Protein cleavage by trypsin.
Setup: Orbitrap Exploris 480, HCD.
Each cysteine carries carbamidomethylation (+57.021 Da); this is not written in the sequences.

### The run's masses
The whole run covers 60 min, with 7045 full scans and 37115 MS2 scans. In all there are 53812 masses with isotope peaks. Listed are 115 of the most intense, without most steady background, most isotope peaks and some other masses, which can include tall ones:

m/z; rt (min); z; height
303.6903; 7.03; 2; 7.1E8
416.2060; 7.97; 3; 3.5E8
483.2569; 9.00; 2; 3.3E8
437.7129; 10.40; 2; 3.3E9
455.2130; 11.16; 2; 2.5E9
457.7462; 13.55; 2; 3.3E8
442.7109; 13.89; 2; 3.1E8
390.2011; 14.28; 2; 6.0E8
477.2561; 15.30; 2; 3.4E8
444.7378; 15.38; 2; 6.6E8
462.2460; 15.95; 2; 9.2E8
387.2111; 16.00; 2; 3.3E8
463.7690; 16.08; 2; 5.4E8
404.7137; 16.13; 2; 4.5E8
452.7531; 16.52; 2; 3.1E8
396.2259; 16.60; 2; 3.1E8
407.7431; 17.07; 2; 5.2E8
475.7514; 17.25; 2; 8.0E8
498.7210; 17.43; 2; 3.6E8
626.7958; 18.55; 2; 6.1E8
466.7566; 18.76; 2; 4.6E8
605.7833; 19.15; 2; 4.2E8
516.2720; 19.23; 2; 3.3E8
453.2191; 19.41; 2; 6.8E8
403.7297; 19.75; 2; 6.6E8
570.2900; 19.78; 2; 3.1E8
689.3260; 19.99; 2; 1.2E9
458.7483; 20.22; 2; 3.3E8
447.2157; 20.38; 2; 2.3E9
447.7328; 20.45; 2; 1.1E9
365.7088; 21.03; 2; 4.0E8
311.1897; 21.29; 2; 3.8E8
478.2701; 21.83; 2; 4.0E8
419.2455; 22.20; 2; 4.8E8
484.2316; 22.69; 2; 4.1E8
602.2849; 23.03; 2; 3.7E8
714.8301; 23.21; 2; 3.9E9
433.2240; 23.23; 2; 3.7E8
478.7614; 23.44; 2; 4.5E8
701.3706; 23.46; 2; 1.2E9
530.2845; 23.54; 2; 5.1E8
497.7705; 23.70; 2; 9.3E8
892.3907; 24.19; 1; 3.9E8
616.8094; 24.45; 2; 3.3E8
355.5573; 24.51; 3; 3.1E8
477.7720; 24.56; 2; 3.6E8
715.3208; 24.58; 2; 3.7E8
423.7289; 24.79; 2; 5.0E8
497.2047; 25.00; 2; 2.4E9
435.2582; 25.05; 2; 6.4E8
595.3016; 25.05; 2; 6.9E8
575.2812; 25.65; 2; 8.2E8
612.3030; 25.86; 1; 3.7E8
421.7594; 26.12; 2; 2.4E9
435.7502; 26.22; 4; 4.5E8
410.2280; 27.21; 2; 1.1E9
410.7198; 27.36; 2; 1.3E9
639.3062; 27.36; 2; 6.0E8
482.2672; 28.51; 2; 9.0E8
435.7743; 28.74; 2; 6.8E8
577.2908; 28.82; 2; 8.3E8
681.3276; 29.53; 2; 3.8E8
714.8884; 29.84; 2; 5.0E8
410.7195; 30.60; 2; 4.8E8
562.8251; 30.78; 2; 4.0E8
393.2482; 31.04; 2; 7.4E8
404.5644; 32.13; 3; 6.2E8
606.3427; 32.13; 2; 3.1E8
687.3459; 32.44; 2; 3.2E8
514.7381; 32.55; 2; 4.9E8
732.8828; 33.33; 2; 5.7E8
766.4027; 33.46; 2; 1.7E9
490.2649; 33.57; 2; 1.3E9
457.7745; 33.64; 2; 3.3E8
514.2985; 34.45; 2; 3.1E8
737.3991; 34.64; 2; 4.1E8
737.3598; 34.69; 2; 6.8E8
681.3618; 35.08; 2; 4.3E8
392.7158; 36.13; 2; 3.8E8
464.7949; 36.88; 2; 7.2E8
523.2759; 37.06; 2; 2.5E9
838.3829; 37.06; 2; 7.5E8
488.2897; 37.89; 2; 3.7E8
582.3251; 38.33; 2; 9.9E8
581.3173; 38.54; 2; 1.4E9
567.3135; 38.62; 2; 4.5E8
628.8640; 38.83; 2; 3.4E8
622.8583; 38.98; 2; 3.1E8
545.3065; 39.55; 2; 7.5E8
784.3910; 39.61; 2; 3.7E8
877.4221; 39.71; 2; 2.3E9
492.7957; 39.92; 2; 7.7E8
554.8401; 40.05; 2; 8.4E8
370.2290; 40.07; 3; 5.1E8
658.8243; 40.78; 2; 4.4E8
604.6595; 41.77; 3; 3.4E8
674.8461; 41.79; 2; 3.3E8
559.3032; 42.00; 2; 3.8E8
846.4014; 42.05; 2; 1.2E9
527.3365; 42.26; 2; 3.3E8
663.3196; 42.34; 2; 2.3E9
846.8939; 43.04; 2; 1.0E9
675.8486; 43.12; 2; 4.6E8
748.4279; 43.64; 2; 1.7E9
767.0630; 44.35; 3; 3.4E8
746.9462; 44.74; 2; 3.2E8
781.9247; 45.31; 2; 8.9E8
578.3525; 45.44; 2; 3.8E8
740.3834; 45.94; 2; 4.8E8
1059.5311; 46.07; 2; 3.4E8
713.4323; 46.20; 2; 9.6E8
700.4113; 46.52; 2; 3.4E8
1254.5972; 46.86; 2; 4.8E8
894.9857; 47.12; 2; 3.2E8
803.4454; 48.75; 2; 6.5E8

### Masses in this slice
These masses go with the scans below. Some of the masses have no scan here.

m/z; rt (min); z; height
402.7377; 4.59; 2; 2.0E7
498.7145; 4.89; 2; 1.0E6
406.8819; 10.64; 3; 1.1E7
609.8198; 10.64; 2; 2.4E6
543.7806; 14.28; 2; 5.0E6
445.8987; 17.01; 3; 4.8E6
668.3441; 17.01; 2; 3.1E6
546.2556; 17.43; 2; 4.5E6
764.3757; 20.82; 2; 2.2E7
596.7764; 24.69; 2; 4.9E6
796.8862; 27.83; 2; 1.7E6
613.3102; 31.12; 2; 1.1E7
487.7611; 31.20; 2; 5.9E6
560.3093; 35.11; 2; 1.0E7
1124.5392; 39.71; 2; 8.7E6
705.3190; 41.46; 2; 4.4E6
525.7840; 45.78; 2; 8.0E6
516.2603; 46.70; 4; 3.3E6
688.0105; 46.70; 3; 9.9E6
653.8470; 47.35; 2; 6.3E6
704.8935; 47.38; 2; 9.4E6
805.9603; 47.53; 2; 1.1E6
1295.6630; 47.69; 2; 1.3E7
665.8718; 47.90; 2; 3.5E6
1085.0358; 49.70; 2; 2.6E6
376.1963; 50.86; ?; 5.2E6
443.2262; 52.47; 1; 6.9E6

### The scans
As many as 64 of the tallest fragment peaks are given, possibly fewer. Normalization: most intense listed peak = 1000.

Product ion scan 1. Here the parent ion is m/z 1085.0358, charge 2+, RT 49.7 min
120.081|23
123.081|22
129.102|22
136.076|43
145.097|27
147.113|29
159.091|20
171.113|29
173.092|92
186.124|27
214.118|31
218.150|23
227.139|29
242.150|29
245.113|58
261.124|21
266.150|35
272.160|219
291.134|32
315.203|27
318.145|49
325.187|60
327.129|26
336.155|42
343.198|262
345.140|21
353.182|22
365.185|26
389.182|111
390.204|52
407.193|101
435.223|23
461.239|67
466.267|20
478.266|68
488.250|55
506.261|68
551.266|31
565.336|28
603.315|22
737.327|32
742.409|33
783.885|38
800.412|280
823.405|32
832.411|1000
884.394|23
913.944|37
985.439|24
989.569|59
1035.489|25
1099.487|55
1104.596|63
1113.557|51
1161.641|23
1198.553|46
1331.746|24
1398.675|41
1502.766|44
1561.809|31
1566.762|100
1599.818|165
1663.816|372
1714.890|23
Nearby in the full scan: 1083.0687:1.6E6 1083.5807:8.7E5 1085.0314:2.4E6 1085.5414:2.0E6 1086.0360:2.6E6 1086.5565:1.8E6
Matches: {"TAVAYPPASLVNTFGEWM[Oxidation]AK": 0.99}
Fragment annotation: immonium F 120.081, y1-H2O 129.102, immonium Y 136.076, a2 145.097, y1 147.113, immonium W 159.091, int. AV 171.113, b2 173.092, int. VN-CO 186.124, int. VN 214.118, y2 218.150, int. AVA 242.150, int. YP 261.124, int. PPA 266.150, b3 272.160, a4 315.203, b4-H2O 325.187, b4 343.198, int. PPAS 353.182, y3 365.185, int. PPASL 466.267, a5 478.266, b5-H2O 488.250, b5 506.261, y4 551.266, int. PPASLV 565.336, b6 603.315, y6 737.327, y14++ 783.885, y15-CH4SO++ 800.412, y15-H2O++ 823.405, y15++ 832.411, y7 884.394, y16++ 913.944, y8 985.439, y9-CH4SO 1035.489, y9 1099.487, y10 1198.553, y12 1398.675, y14-CH4SO 1502.766, y14 1566.762, y15-CH4SO 1599.818, y15 1663.816

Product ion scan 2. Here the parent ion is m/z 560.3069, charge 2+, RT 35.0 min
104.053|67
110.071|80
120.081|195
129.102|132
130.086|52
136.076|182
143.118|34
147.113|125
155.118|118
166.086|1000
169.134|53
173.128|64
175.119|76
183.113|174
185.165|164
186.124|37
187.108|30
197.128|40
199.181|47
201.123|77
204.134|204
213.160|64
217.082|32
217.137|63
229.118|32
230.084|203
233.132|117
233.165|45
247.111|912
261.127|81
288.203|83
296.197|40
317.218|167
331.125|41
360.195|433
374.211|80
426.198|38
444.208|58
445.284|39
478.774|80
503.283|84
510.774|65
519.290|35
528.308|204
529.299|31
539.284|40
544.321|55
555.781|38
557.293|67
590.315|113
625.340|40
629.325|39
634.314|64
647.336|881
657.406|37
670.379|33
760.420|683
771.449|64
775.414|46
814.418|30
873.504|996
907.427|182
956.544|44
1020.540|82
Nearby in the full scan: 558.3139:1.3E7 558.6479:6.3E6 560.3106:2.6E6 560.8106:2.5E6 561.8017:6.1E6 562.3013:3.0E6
Matches: {"VM[Oxidation]LLGSGELGK": 0.99}
Fragment annotation: immonium M 104.053, y1-H2O 129.102, y1-NH3 130.086, y1 147.113, b2-CH4SO 183.113, y2-H2O 186.124, y2-NH3 187.108, y2 204.134, int. M[Oxidation]L-CO 233.132, b2 247.111, int. M[Oxidation]L 261.127, b3-CH4SO 296.197, y3 317.218, int. GSGE 331.125, b3 360.195, int. M[Oxidation]LL 374.211, y10-CH4SO++ 478.774, y5 503.283, y10++ 510.774, prec-CH4SO++ 528.308, y6 590.315, y7-H2O 629.325, y7 647.336, y8 760.420, y9 873.504, y10-CH4SO 956.544, y10 1020.540

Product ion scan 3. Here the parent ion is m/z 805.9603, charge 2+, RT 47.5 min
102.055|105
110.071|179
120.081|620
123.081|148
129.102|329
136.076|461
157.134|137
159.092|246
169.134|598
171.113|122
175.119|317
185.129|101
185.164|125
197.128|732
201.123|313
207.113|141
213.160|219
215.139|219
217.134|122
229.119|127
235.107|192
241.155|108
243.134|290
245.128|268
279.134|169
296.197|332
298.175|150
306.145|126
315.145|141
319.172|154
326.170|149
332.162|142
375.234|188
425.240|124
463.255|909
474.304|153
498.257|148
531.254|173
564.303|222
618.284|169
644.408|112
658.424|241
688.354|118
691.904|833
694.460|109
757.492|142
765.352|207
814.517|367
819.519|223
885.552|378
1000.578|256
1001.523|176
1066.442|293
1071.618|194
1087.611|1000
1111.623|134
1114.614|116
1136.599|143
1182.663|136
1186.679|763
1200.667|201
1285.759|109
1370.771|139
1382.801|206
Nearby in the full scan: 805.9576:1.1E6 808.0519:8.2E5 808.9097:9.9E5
Matches: {"EVPVVSDAGVALVLSR": 0.98}
Fragment annotation: a1 102.055, y1 175.119, a2 201.123, b2 229.119, int. VPV 296.197, a3 298.175, b3 326.170, y3 375.234, b4 425.240, y4 474.304, int. PVVSD 498.257, y6 658.424, y14++ 691.904, y7 757.492, y8 814.517, y9 885.552, y10 1000.578, y11 1087.611, y12 1186.679, y13 1285.759, y14 1382.801

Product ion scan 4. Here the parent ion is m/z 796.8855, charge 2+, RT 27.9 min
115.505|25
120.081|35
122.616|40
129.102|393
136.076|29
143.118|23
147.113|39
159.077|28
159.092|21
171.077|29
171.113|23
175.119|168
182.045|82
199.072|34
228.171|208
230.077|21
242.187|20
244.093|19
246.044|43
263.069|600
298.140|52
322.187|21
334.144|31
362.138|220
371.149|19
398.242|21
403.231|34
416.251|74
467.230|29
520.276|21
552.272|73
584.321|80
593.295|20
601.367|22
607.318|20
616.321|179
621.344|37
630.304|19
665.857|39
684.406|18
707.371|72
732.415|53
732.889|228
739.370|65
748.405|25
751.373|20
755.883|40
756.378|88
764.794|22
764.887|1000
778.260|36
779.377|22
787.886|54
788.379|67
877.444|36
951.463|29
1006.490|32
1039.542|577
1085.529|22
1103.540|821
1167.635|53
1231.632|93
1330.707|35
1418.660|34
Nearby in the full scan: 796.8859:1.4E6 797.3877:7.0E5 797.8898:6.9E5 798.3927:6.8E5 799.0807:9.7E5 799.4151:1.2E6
Matches: {"DM[Oxidation]VKPEEM[Oxidation]VVLDR": 0.99}
Fragment annotation: y1 175.119, b2-CH4SO 199.072, int. VK 228.171, b2 263.069, b3-CH4SO 298.140, a3 334.144, b3 362.138, y3 403.231, y9-CH4SO++ 520.276, y9++ 552.272, y10-CH4SO++ 584.321, y5 601.367, y10-H2O++ 607.318, y10++ 616.321, y11++ 665.857, y6-CH4SO 684.406, y12-CH4SO++ 707.371, y12++ 739.370, y6 748.405, prec-CH4SO++ 764.887, prec-H2O++ 787.886, prec-NH3++ 788.379, y7 877.444, y8 1006.490, y9-CH4SO 1039.542, y9-H2O 1085.529, y9 1103.540, y10-CH4SO 1167.635, y10 1231.632, y11 1330.707, b12 1418.660

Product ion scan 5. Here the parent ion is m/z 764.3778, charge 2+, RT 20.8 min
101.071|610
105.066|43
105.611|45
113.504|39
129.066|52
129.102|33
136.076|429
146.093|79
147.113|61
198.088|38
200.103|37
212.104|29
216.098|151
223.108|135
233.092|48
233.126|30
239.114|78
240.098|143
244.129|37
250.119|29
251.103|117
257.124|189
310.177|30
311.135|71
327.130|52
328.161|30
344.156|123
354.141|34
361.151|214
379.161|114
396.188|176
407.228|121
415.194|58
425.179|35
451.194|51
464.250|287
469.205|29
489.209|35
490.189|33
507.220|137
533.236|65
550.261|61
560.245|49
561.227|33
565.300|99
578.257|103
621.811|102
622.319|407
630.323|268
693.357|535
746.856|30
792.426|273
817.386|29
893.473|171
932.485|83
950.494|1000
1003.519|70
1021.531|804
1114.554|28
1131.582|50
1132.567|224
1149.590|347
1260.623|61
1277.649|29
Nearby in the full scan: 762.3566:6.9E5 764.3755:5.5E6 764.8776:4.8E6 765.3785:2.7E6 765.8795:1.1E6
Matches: {"YSQQAGTVAGTGPYK": 0.99}
Fragment annotation: immonium Q 101.071, int. AG 129.066, y1-H2O 129.102, immonium Y 136.076, y1 147.113, int. SQ-H2O 198.088, int. QA 200.103, int. SQ 216.098, a2 223.108, b2-H2O 233.092, b2 251.103, int. QQ 257.124, y2 310.177, int. QQA 328.161, int. SQQ 344.156, b3-H2O 361.151, b3 379.161, y3 407.228, int. SQQA 415.194, y4 464.250, b4-H2O 489.209, b4-NH3 490.189, b4 507.220, a5 550.261, b5-H2O 560.245, b5-NH3 561.227, y5 565.300, b5 578.257, y6 622.319, y13-H2O++ 630.323, y7 693.357, y8 792.426, b8-H2O 817.386, y9 893.473, y10-H2O 932.485, y10 950.494, y11-H2O 1003.519, y11 1021.531, y12-H2O 1131.582, y12-NH3 1132.567, y12 1149.590, y13-NH3 1260.623, y13 1277.649

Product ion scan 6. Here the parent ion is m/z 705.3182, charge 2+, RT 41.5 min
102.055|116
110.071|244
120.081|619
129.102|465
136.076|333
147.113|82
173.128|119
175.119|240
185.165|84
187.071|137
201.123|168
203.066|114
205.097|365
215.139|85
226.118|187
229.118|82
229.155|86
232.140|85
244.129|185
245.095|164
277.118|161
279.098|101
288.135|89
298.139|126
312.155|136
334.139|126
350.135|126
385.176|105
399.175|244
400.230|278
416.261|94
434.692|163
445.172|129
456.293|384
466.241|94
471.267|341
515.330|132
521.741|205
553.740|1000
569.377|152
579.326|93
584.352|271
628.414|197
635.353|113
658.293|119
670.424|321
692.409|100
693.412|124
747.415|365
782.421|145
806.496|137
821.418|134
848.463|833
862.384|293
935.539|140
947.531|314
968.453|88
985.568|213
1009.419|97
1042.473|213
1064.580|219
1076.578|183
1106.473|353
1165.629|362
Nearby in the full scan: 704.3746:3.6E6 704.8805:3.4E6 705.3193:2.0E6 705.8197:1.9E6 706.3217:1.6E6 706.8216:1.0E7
Matches: {"FGVPM[Oxidation]GFGGPHAGY": 0.80}
Fragment annotation: immonium H 110.071, immonium F 120.081, immonium Y 136.076, b2 205.097, y11-CH4SO++ 521.741, y11++ 553.740, y7 658.293, y9 862.384, y10 1009.419, y11-CH4SO 1042.473, y11 1106.473

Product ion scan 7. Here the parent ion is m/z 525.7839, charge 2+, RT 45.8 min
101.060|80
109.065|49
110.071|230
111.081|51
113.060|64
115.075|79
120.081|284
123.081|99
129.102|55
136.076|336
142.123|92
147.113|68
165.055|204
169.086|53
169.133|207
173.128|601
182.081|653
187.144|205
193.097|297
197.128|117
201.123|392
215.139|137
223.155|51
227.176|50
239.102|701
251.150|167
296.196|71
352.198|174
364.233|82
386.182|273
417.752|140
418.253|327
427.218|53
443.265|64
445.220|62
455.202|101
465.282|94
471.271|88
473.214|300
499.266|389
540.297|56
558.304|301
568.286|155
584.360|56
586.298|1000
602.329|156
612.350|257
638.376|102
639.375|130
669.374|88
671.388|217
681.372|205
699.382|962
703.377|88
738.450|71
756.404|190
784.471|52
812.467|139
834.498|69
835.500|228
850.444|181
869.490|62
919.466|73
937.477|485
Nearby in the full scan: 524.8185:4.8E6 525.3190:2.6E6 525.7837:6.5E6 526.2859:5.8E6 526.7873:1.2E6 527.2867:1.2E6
Matches: {"ISFTHLIGY": 0.99}
Fragment annotation: immonium H 110.071, immonium F 120.081, immonium Y 136.076, a2 173.128, y1 182.081, b2 201.123, int. HL-CO 223.155, int. LI 227.176, y2 239.102, int. HL 251.150, int. THL 352.198, int. HLI 364.233, int. FTH 386.182, int. THLI 465.282, int. SFTH 473.214, int. FTHL 499.266, a5 558.304, b5-H2O 568.286, b5 586.298, y5 602.329, a6 671.388, b6-H2O 681.372, b6 699.382, y6 703.377, a7 784.471, b7 812.467, y7 850.444, b8 869.490, y8-H2O 919.466, y8 937.477

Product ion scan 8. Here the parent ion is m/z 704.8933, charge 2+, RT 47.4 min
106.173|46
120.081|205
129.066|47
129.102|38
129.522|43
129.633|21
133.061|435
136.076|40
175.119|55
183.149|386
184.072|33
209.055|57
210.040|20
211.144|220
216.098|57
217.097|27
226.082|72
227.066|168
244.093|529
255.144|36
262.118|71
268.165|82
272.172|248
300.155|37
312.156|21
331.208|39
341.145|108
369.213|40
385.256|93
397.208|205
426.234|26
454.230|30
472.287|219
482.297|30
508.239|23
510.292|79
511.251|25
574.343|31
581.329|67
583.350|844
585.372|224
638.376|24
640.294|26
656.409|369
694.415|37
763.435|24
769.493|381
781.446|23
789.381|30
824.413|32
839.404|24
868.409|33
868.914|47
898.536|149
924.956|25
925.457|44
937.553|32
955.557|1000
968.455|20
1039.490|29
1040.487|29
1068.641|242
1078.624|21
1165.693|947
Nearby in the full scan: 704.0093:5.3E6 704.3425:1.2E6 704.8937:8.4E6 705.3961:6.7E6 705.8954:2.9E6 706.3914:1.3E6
Matches: {"DQPLGELALSIPR": 0.99}
Fragment annotation: y1 175.119, int. PL-CO 183.149, int. PL 211.144, a2 216.098, b2-H2O 226.082, b2-NH3 227.066, b2 244.093, y2-NH3 255.144, int. PLG 268.165, y2 272.172, int. LGE 300.155, b3 341.145, y3 385.256, int. PLGE 397.208, a4 426.234, b4 454.230, y4 472.287, int. PLGEL 510.292, b5 511.251, y11-H2O++ 574.343, int. PLGELA 581.329, y11++ 583.350, y5 585.372, y12-H2O++ 638.376, b6 640.294, y6 656.409, y7 769.493, b8 824.413, y8 898.536, y9-H2O 937.553, y9 955.557, y10 1068.641, y11 1165.693

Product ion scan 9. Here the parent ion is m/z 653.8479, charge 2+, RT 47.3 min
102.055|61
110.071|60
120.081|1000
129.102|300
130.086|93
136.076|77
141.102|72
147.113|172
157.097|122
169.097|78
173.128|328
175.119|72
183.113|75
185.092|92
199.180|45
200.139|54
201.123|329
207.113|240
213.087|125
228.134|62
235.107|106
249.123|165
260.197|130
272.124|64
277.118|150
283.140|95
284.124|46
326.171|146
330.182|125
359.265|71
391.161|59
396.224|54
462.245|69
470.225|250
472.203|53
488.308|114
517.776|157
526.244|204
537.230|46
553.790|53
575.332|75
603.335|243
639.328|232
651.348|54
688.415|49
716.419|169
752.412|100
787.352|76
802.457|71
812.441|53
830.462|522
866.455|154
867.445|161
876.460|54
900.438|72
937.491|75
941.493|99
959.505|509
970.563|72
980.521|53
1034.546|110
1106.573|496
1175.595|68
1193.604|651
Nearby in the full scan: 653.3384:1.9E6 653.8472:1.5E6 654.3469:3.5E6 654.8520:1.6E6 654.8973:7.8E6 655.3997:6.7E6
Matches: {"ISFENLDEVLK": 0.99}
Fragment annotation: immonium E 102.055, immonium F 120.081, y1-H2O 129.102, y1-NH3 130.086, y1 147.113, a2 173.128, b2-H2O 183.113, int. NL-CO 200.139, b2 201.123, int. SF-CO 207.113, int. NL 228.134, int. SF 235.107, int. FE-CO 249.123, y2 260.197, int. FE 277.118, b3-H2O 330.182, y3 359.265, int. FEN 391.161, int. ENLD 472.203, y4 488.308, y9++ 553.790, y5 603.335, y6 716.419, y7 830.462, y8-H2O 941.493, y8 959.505, y9 1106.573, y10-H2O 1175.595, y10 1193.604
Likely interfering peptide: GVDPANLLGM[Oxidation]FR [z=2] - b2 157.097, y1 175.119, b3 272.124, y4 526.244, y5 639.328, y6 752.412, y7 866.455, y8 937.491, y9 1034.546

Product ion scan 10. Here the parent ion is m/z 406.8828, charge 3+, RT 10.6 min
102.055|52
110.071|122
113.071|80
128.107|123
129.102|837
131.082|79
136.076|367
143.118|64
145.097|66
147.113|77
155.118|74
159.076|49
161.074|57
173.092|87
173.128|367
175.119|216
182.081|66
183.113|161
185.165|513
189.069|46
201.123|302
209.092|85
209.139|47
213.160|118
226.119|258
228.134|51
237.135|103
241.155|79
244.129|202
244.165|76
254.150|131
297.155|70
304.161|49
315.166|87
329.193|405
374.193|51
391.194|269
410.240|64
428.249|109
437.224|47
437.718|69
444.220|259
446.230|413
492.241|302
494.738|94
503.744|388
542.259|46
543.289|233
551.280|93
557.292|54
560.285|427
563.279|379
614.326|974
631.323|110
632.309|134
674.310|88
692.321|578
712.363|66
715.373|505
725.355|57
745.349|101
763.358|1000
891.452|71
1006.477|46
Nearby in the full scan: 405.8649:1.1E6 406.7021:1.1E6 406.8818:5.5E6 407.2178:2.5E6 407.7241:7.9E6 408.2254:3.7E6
Matches: {"VLDKAEATSER": 0.99}
Fragment annotation: immonium E 102.055, int. AT-CO 145.097, int. AT 173.092, y1 175.119, a2 185.165, b2 213.160, int. DK 244.129, y2 304.161, int. DKA 315.166, y3 391.194, int. LDKA 428.249, y8-H2O++ 437.224, y8-NH3++ 437.718, y8++ 446.230, y4 492.241, y9-H2O++ 494.738, y9++ 503.744, y10-H2O++ 551.280, y10++ 560.285, y5 563.279, y6-H2O 674.310, y6 692.321, y7-H2O 745.349, y7 763.358, y8 891.452, y9 1006.477

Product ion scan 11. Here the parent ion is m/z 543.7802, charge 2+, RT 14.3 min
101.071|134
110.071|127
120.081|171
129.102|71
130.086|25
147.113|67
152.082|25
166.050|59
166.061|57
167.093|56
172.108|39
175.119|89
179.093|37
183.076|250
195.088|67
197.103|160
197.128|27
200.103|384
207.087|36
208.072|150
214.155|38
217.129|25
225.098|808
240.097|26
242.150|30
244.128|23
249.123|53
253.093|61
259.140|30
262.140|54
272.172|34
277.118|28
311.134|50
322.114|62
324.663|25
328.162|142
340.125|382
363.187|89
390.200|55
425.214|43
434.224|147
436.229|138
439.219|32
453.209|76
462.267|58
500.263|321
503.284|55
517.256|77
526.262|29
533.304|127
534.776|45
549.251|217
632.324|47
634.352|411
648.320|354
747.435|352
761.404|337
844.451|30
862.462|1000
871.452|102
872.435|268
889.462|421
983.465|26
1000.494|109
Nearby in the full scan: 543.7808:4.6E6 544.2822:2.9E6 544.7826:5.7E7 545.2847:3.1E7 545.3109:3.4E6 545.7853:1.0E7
Matches: {"SHDITASVTR": 0.99}
Fragment annotation: immonium H 110.071, y1 175.119, a2 197.103, b2-H2O 207.087, b2 225.098, int. HD 253.093, y2-NH3 259.140, b3-H2O 322.114, b3 340.125, a4 425.214, b4 453.209, y4 462.267, y9++ 500.263, y5 533.304, prec-H2O++ 534.776, y6 634.352, y7 747.435, y8-H2O 844.451, y8 862.462

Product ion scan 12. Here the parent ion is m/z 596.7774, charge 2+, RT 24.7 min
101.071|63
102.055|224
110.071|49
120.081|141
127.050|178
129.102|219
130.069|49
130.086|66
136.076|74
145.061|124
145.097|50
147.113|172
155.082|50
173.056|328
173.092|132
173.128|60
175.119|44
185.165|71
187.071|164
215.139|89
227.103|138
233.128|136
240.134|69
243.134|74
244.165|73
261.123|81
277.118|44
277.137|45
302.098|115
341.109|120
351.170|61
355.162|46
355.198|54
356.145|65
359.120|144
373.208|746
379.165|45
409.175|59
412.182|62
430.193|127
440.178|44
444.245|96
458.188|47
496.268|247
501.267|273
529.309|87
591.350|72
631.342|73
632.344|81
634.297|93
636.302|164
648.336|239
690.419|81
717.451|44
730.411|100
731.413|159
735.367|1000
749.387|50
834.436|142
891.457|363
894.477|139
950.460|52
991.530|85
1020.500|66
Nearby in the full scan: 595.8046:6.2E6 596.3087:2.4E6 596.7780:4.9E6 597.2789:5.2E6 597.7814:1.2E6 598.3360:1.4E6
Matches: {"GDEGVSFGAPEK": 0.99}
Fragment annotation: immonium E 102.055, immonium F 120.081, y1-H2O 129.102, y1-NH3 130.086, a2 145.061, y1 147.113, b2 173.056, int. EG 187.071, int. PE 227.103, b3 302.098, b4-H2O 341.109, int. GAPE 355.162, y3-H2O 355.198, b4 359.120, y3 373.208, a5 430.193, b5-H2O 440.178, y4 444.245, b5 458.188, y5 501.267, y6 648.336, y7 735.367, y8 834.436, y9 891.457, y10 1020.500

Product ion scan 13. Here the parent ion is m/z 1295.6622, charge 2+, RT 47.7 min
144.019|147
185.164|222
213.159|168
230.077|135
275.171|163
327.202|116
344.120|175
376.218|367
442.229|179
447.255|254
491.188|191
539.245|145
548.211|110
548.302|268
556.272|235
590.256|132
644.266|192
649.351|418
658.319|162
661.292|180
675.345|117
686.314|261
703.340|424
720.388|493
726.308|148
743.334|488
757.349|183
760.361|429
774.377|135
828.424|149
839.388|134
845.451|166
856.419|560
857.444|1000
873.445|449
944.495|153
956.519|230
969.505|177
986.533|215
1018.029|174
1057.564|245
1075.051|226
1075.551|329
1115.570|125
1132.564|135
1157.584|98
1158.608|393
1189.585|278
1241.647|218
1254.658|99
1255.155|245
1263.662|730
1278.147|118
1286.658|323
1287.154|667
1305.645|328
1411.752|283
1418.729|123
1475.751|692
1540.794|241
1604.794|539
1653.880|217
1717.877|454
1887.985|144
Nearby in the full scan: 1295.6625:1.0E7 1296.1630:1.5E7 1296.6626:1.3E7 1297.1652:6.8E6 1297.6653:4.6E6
Matches: {"VINDNFGIIEGLM[Oxidation]TTVHATTATQK": 0.99}
Fragment annotation: a2 185.164, b2 213.159, int. ND 230.077, y2 275.171, b3 327.202, int. NDN 344.120, y3 376.218, b4 442.229, y4 447.255, int. NDNF 491.188, b5-NH3 539.245, y5 548.302, b5 556.272, y6 649.351, a6 675.345, b6-NH3 686.314, b6 703.340, y7 720.388, b7-NH3 743.334, b7 760.361, a8 845.451, b8-NH3 856.419, y8 857.444, b8 873.445, y18++ 944.495, y9 956.519, b9-NH3 969.505, b9 986.533, y19++ 1018.029, y10 1057.564, y20++ 1075.051, y20++ M+1 1075.551, b10 1115.570, y21++ 1132.564, y22-CH4SO++ 1157.584, y11 1158.608, y22++ 1189.585, y12-CH4SO 1241.647, prec-CH4SO++ 1263.662, prec-H2O++ 1286.658, prec-NH3++ 1287.154, y12 1305.645, y14-CH4SO 1411.752, y13 1418.729, y14 1475.751, y15-CH4SO 1540.794, y15 1604.794, y16-CH4SO 1653.880, y16 1717.877, y18 1887.985

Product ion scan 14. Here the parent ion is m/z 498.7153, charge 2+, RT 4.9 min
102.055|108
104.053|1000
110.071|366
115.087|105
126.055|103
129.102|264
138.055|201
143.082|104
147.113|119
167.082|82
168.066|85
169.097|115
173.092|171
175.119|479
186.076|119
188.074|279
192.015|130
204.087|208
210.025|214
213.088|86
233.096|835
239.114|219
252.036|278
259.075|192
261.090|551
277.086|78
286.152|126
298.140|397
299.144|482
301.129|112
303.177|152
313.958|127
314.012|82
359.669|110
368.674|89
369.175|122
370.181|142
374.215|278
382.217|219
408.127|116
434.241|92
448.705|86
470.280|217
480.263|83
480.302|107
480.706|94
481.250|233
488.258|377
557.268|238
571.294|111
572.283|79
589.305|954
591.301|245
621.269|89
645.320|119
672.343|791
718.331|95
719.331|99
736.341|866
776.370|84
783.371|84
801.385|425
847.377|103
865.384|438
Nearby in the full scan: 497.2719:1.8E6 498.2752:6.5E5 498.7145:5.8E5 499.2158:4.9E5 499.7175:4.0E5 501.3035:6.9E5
Matches: {"MEM[Oxidation]TNAQR": 0.99}
Fragment annotation: immonium E 102.055, immonium M 104.053, y1 175.119, a2 233.096, int. EM[Oxidation]-H2O 259.075, b2 261.090, int. EM[Oxidation] 277.086, y2-NH3 286.152, y2 303.177, y6-H2O++ 359.669, y6++ 368.674, y3 374.215, b3 408.127, y4 488.258, y5-H2O 571.294, y5-NH3 572.283, y5 589.305, y6-CH4SO 672.343, y6-H2O 718.331, y6 736.341, y7-CH4SO 801.385, y7-H2O 847.377, y7 865.384

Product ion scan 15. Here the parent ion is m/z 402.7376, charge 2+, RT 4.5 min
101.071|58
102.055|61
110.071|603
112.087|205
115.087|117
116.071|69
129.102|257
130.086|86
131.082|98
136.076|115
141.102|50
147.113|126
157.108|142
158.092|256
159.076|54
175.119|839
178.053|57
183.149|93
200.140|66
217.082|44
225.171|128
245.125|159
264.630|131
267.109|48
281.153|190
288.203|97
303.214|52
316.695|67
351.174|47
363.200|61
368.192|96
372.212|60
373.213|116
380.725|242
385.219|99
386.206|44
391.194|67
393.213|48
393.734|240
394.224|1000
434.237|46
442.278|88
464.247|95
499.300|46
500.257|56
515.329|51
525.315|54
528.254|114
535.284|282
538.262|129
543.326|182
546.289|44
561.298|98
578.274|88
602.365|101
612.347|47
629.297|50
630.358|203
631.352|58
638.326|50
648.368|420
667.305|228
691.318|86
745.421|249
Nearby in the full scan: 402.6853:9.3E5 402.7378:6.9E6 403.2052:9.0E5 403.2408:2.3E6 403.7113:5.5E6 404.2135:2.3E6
Matches: {"RLTTASR": 0.50, "RITTASR": 0.50}
Fragment annotation for the first candidate: immonium R-NH3 112.087, int. AS-CO 131.082, y1-H2O 157.108, y1-NH3 158.092, int. AS 159.076, y1 175.119, y2-NH3 245.125, prec-H2O++ 393.734, prec-NH3++ 394.224, y4 434.237, a5 515.329, b5-H2O 525.315, y5 535.284, b5 543.326, a6 602.365, b6-H2O 612.347, b6 630.358, y6 648.368

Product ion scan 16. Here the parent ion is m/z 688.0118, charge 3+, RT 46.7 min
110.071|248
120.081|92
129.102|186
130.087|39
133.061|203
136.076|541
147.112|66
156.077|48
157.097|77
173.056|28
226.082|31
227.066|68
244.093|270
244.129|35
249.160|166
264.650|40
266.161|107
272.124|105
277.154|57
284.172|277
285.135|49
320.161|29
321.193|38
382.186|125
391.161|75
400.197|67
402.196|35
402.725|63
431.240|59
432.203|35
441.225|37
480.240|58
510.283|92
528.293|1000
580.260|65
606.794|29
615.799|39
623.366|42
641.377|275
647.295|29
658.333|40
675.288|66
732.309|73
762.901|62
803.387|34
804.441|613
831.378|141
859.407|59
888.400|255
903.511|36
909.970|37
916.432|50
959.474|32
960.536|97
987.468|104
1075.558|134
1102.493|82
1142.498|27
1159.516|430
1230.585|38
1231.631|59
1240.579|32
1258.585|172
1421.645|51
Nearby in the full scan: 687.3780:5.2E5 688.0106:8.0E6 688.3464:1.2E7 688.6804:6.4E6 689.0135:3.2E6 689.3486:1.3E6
Matches: {"DQFFHGVGVDGVYLPFHK": 0.99}
Fragment annotation: immonium H 110.071, immonium F 120.081, y1-H2O 129.102, y1-NH3 130.087, immonium Y 136.076, y1 147.112, int. GV 157.097, int. DG 173.056, b2-H2O 226.082, b2-NH3 227.066, b2 244.093, int. YL-CO 249.160, y4++ 264.650, y2-H2O 266.161, int. GVD 272.124, int. YL 277.154, y2 284.172, int. FH 285.135, int. GVY 320.161, y5++ 321.193, int. PFH 382.186, b3 391.161, y6++ 402.725, y3 431.240, int. FFH 432.203, int. FHGV 441.225, y4-H2O 510.283, y4 528.293, b11++ 580.260, y5 641.377, a5 647.295, b5 675.288, b6 732.309, y14++ 762.901, a7 803.387, y6 804.441, b7 831.378, b8 888.400, y7 903.511, y16++ 909.970, a9 959.474, y8 960.536, b9 987.468, y9 1075.558, b10 1102.493, b11-NH3 1142.498, b11 1159.516, a12 1230.585, b12-H2O 1240.579, b12 1258.585, b13 1421.645

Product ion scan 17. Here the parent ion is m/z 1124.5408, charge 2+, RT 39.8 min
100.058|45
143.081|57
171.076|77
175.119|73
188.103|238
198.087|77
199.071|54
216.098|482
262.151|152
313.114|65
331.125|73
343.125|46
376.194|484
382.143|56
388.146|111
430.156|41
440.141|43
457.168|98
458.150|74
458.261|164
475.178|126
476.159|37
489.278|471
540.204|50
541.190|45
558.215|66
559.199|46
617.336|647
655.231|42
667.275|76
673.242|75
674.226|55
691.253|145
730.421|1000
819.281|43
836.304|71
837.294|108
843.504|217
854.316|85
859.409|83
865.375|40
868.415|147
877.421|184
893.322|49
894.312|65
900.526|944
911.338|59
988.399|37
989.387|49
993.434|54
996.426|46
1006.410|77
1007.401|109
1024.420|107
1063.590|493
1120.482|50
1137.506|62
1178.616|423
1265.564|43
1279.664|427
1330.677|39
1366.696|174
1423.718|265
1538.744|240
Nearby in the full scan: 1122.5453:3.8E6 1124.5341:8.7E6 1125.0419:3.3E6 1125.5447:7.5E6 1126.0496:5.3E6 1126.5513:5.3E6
Matches: no confident match

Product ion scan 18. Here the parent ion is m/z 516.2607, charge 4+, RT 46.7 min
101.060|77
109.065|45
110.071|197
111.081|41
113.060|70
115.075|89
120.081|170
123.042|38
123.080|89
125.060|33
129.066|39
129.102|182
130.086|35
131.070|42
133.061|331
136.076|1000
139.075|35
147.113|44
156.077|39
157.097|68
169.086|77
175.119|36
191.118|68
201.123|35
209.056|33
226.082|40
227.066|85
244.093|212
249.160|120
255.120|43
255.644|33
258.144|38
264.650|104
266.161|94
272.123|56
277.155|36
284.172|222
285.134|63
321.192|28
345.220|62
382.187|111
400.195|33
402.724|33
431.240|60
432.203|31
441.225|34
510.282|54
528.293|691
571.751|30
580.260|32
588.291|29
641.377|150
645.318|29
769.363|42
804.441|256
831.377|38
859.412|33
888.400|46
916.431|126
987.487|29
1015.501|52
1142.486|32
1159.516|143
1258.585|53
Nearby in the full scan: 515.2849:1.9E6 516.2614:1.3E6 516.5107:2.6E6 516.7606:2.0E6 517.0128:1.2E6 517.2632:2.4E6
Same neutral mass as scan 16, in a different charge state and at about the same time. Shared peaks include scan 16's y2, y3, y4, y4++, y5, y5++, y6 and y6++.
Matches: {"DQFFHGVGVDGVYLPFHK": 0.99}
Fragment annotation: immonium H 110.071, immonium F 120.081, y1-H2O 129.102, y1-NH3 130.086, immonium Y 136.076, y1 147.113, int. GV 157.097, b2-H2O 226.082, b2-NH3 227.066, b2 244.093, int. YL-CO 249.160, y4++ 264.650, y2-H2O 266.161, int. GVD 272.123, int. YL 277.155, y2 284.172, int. FH 285.134, y5++ 321.192, int. PFH 382.187, y6++ 402.724, y3 431.240, int. FFH 432.203, int. FHGV 441.225, y4-H2O 510.282, y4 528.293, b11-NH3++ 571.751, b11++ 580.260, y5 641.377, y6 804.441, b7 831.377, b8 888.400, b11-NH3 1142.486, b11 1159.516, b12 1258.585

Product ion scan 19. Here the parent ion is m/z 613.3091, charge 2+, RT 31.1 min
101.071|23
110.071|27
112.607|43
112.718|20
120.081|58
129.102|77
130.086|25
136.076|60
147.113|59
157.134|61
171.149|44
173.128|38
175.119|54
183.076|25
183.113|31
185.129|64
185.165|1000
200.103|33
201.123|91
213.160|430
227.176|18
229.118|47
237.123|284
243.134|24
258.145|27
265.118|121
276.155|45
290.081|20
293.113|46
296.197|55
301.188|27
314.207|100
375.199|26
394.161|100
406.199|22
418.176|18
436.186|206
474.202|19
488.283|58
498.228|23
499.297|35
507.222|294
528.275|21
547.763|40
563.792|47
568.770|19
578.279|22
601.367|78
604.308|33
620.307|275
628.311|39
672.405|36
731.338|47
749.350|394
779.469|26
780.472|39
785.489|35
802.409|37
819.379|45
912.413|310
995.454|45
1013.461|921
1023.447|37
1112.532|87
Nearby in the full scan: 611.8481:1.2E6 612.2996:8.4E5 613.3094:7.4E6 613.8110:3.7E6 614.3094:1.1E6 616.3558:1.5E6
Matches: {"LVTYEIACEK": 0.99}
Fragment annotation: y1-H2O 129.102, y1-NH3 130.086, immonium Y 136.076, y1 147.113, int. IA-CO 157.134, int. VT-CO 173.128, int. VT-H2O 183.113, int. IA 185.129, a2 185.165, int. VT 201.123, b2 213.160, int. TY-CO 237.123, int. EI 243.134, y2-H2O 258.145, int. TY 265.118, y2 276.155, int. CE 290.081, int. YE 293.113, b3-H2O 296.197, b3 314.207, int. TYE 394.161, int. YEI 406.199, y3-H2O 418.176, y3 436.186, int. EIAC 474.202, y8-H2O++ 498.228, y4 507.222, y9-H2O++ 547.763, prec-H2O++ 604.308, y5 620.307, y6-H2O 731.338, y6 749.350, y7 912.413, y8-H2O 995.454, y8 1013.461, y9 1112.532

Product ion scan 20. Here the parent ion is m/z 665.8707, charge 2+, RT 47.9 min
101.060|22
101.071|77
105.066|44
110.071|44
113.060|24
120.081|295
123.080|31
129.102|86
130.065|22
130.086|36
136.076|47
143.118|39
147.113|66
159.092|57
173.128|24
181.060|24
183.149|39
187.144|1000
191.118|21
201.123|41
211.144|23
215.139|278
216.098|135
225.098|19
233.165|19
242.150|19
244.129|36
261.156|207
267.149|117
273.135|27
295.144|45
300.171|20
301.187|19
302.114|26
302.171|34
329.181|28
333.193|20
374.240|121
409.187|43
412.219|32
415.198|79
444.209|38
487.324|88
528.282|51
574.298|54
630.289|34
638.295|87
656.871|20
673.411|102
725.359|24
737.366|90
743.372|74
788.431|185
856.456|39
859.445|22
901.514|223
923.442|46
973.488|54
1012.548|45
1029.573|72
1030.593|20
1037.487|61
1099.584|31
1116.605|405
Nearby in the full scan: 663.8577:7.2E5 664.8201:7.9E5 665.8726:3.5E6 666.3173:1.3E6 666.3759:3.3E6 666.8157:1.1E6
Matches: {"TLSQLDWLINK": 0.99}
Fragment annotation: immonium Q 101.071, y1-H2O 129.102, y1-NH3 130.086, y1 147.113, immonium W 159.092, int. LS-CO 173.128, a2 187.144, int. LS 201.123, b2 215.139, int. SQ 216.098, int. QL 242.150, y2-NH3 244.129, y2 261.156, int. WL 300.171, int. DW 302.114, b3 302.171, int. LSQ 329.181, y3 374.240, b4-H2O 412.219, int. LDW 415.198, int. SQLD 444.209, y4 487.324, int. LDWL 528.282, prec-H2O++ 656.871, y6 788.431, y7 901.514, y8-NH3 1012.548, y8 1029.573, y9-NH3 1099.584, y9 1116.605
Likely interfering peptide: FFNWVGTM[Oxidation]WK [z=2] - b2 295.144, y2 333.193, b3 409.187, y5 638.295, y6 737.366, y7 923.442, y8 1037.487

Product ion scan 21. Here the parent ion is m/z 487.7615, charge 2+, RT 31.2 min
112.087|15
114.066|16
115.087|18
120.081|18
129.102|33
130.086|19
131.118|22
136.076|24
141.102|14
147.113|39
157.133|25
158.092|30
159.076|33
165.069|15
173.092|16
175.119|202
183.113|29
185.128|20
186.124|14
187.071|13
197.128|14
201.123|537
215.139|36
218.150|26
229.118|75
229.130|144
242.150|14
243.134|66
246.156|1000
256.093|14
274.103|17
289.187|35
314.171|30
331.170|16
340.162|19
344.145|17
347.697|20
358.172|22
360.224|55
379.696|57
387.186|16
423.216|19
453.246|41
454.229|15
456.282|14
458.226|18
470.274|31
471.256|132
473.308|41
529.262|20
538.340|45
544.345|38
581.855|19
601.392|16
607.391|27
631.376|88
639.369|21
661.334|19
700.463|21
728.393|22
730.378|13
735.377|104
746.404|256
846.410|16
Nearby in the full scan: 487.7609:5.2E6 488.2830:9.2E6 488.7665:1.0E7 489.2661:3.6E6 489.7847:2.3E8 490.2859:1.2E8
Matches: {"DLDSAIAAAK": 0.99}
Fragment annotation: y1-H2O 129.102, y1-NH3 130.086, y1 147.113, a2 201.123, y2 218.150, b2 229.118, int. DSA-H2O 256.093, int. DSA 274.103, y3 289.187, b3 344.145, y4 360.224, int. LDSA 387.186, y5-NH3 456.282, y5 473.308, y6 544.345, y7 631.376, y8-H2O 728.393, y8 746.404

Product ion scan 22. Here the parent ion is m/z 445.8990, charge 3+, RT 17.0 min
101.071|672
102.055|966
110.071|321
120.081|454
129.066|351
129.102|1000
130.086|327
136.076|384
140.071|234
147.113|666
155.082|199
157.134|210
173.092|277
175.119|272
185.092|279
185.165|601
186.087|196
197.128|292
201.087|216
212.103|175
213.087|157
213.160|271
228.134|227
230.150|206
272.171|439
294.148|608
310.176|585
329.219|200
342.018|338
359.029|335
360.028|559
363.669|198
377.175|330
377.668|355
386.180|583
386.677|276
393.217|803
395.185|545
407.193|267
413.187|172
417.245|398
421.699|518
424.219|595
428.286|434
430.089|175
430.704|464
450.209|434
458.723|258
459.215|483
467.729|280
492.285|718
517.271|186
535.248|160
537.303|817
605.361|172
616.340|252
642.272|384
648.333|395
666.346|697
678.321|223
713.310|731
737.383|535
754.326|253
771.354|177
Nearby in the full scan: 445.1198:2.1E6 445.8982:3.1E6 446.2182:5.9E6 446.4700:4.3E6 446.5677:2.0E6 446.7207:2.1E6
Matches: {"ETGEKDALVVM[Oxidation]K": 0.90}
Fragment annotation: a1 102.055, y1-H2O 129.102, y1-NH3 130.086, y1 147.113, b2-H2O 213.087, y2-CH4SO 230.150, y2 294.148, y3-CH4SO 329.219, y3 393.217, y4-CH4SO 428.286, y4 492.285, b6-H2O 642.272, b7-H2O 713.310
Likely interfering peptide: QHHEVGTAGQAEINYK [z=4] - y2 310.176, y3 424.219, y4 537.303, y5 666.346, y6 737.383

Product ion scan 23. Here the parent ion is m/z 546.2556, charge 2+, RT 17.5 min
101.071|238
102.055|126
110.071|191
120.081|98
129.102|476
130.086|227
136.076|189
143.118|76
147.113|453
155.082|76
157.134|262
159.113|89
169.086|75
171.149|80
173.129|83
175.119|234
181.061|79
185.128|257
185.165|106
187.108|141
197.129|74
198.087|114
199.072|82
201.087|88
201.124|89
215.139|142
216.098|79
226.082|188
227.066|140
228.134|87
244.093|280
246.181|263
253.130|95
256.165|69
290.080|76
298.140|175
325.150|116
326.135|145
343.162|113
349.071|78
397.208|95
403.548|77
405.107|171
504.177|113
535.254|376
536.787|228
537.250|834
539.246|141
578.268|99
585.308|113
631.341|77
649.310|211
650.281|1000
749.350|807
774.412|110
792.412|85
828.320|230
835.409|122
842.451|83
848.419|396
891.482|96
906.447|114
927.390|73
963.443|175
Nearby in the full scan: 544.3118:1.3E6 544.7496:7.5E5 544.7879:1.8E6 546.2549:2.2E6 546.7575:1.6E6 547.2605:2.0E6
Matches: {"QDVVDCEVK": 0.99}
Fragment annotation: a1 101.071, immonium E 102.055, y1-H2O 129.102, y1-NH3 130.086, y1 147.113, a2 216.098, b2-H2O 226.082, b2-NH3 227.066, b2 244.093, y2 246.181, int. CE 290.080, b3-H2O 325.150, b3-NH3 326.135, b3 343.162, int. DCE 405.107, int. VDCE 504.177, y4 535.254, prec-H2O++ 537.250, b5-H2O 539.246, y5 650.281, y6 749.350, b7-H2O 828.320, y7 848.419, b8-H2O 927.390, y8 963.443

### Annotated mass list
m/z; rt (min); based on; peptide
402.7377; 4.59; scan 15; RLTTASR (I or L uncertain)
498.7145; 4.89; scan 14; MEM[Oxidation]TNAQR
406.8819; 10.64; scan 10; VLDKAEATSER
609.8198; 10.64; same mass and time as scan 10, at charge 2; VLDKAEATSER
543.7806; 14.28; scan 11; SHDITASVTR
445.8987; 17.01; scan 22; ETGEKDALVVM[Oxidation]K
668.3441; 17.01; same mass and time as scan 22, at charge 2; ETGEKDALVVM[Oxidation]K
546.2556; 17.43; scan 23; QDVVDCEVK
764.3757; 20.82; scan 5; YSQQAGTVAGTGPYK
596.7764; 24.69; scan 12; GDEGVSFGAPEK
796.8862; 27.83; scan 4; DM[Oxidation]VKPEEM[Oxidation]VVLDR
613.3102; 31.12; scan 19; LVTYEIACEK
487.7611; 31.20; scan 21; DLDSAIAAAK
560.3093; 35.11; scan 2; VM[Oxidation]LLGSGELGK
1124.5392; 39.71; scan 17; not assigned
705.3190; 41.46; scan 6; FGVPM[Oxidation]GFGGPHAGY (uncertain)
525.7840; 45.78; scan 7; ISFTHLIGY
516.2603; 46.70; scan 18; DQFFHGVGVDGVYLPFHK
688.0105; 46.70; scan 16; DQFFHGVGVDGVYLPFHK
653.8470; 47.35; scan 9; ISFENLDEVLK
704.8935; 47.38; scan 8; DQPLGELALSIPR
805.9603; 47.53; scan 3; EVPVVSDAGVALVLSR
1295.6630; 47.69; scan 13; VINDNFGIIEGLM[Oxidation]TTVHATTATQK
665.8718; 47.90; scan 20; TLSQLDWLINK
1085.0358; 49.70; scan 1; TAVAYPPASLVNTFGEWM[Oxidation]AK
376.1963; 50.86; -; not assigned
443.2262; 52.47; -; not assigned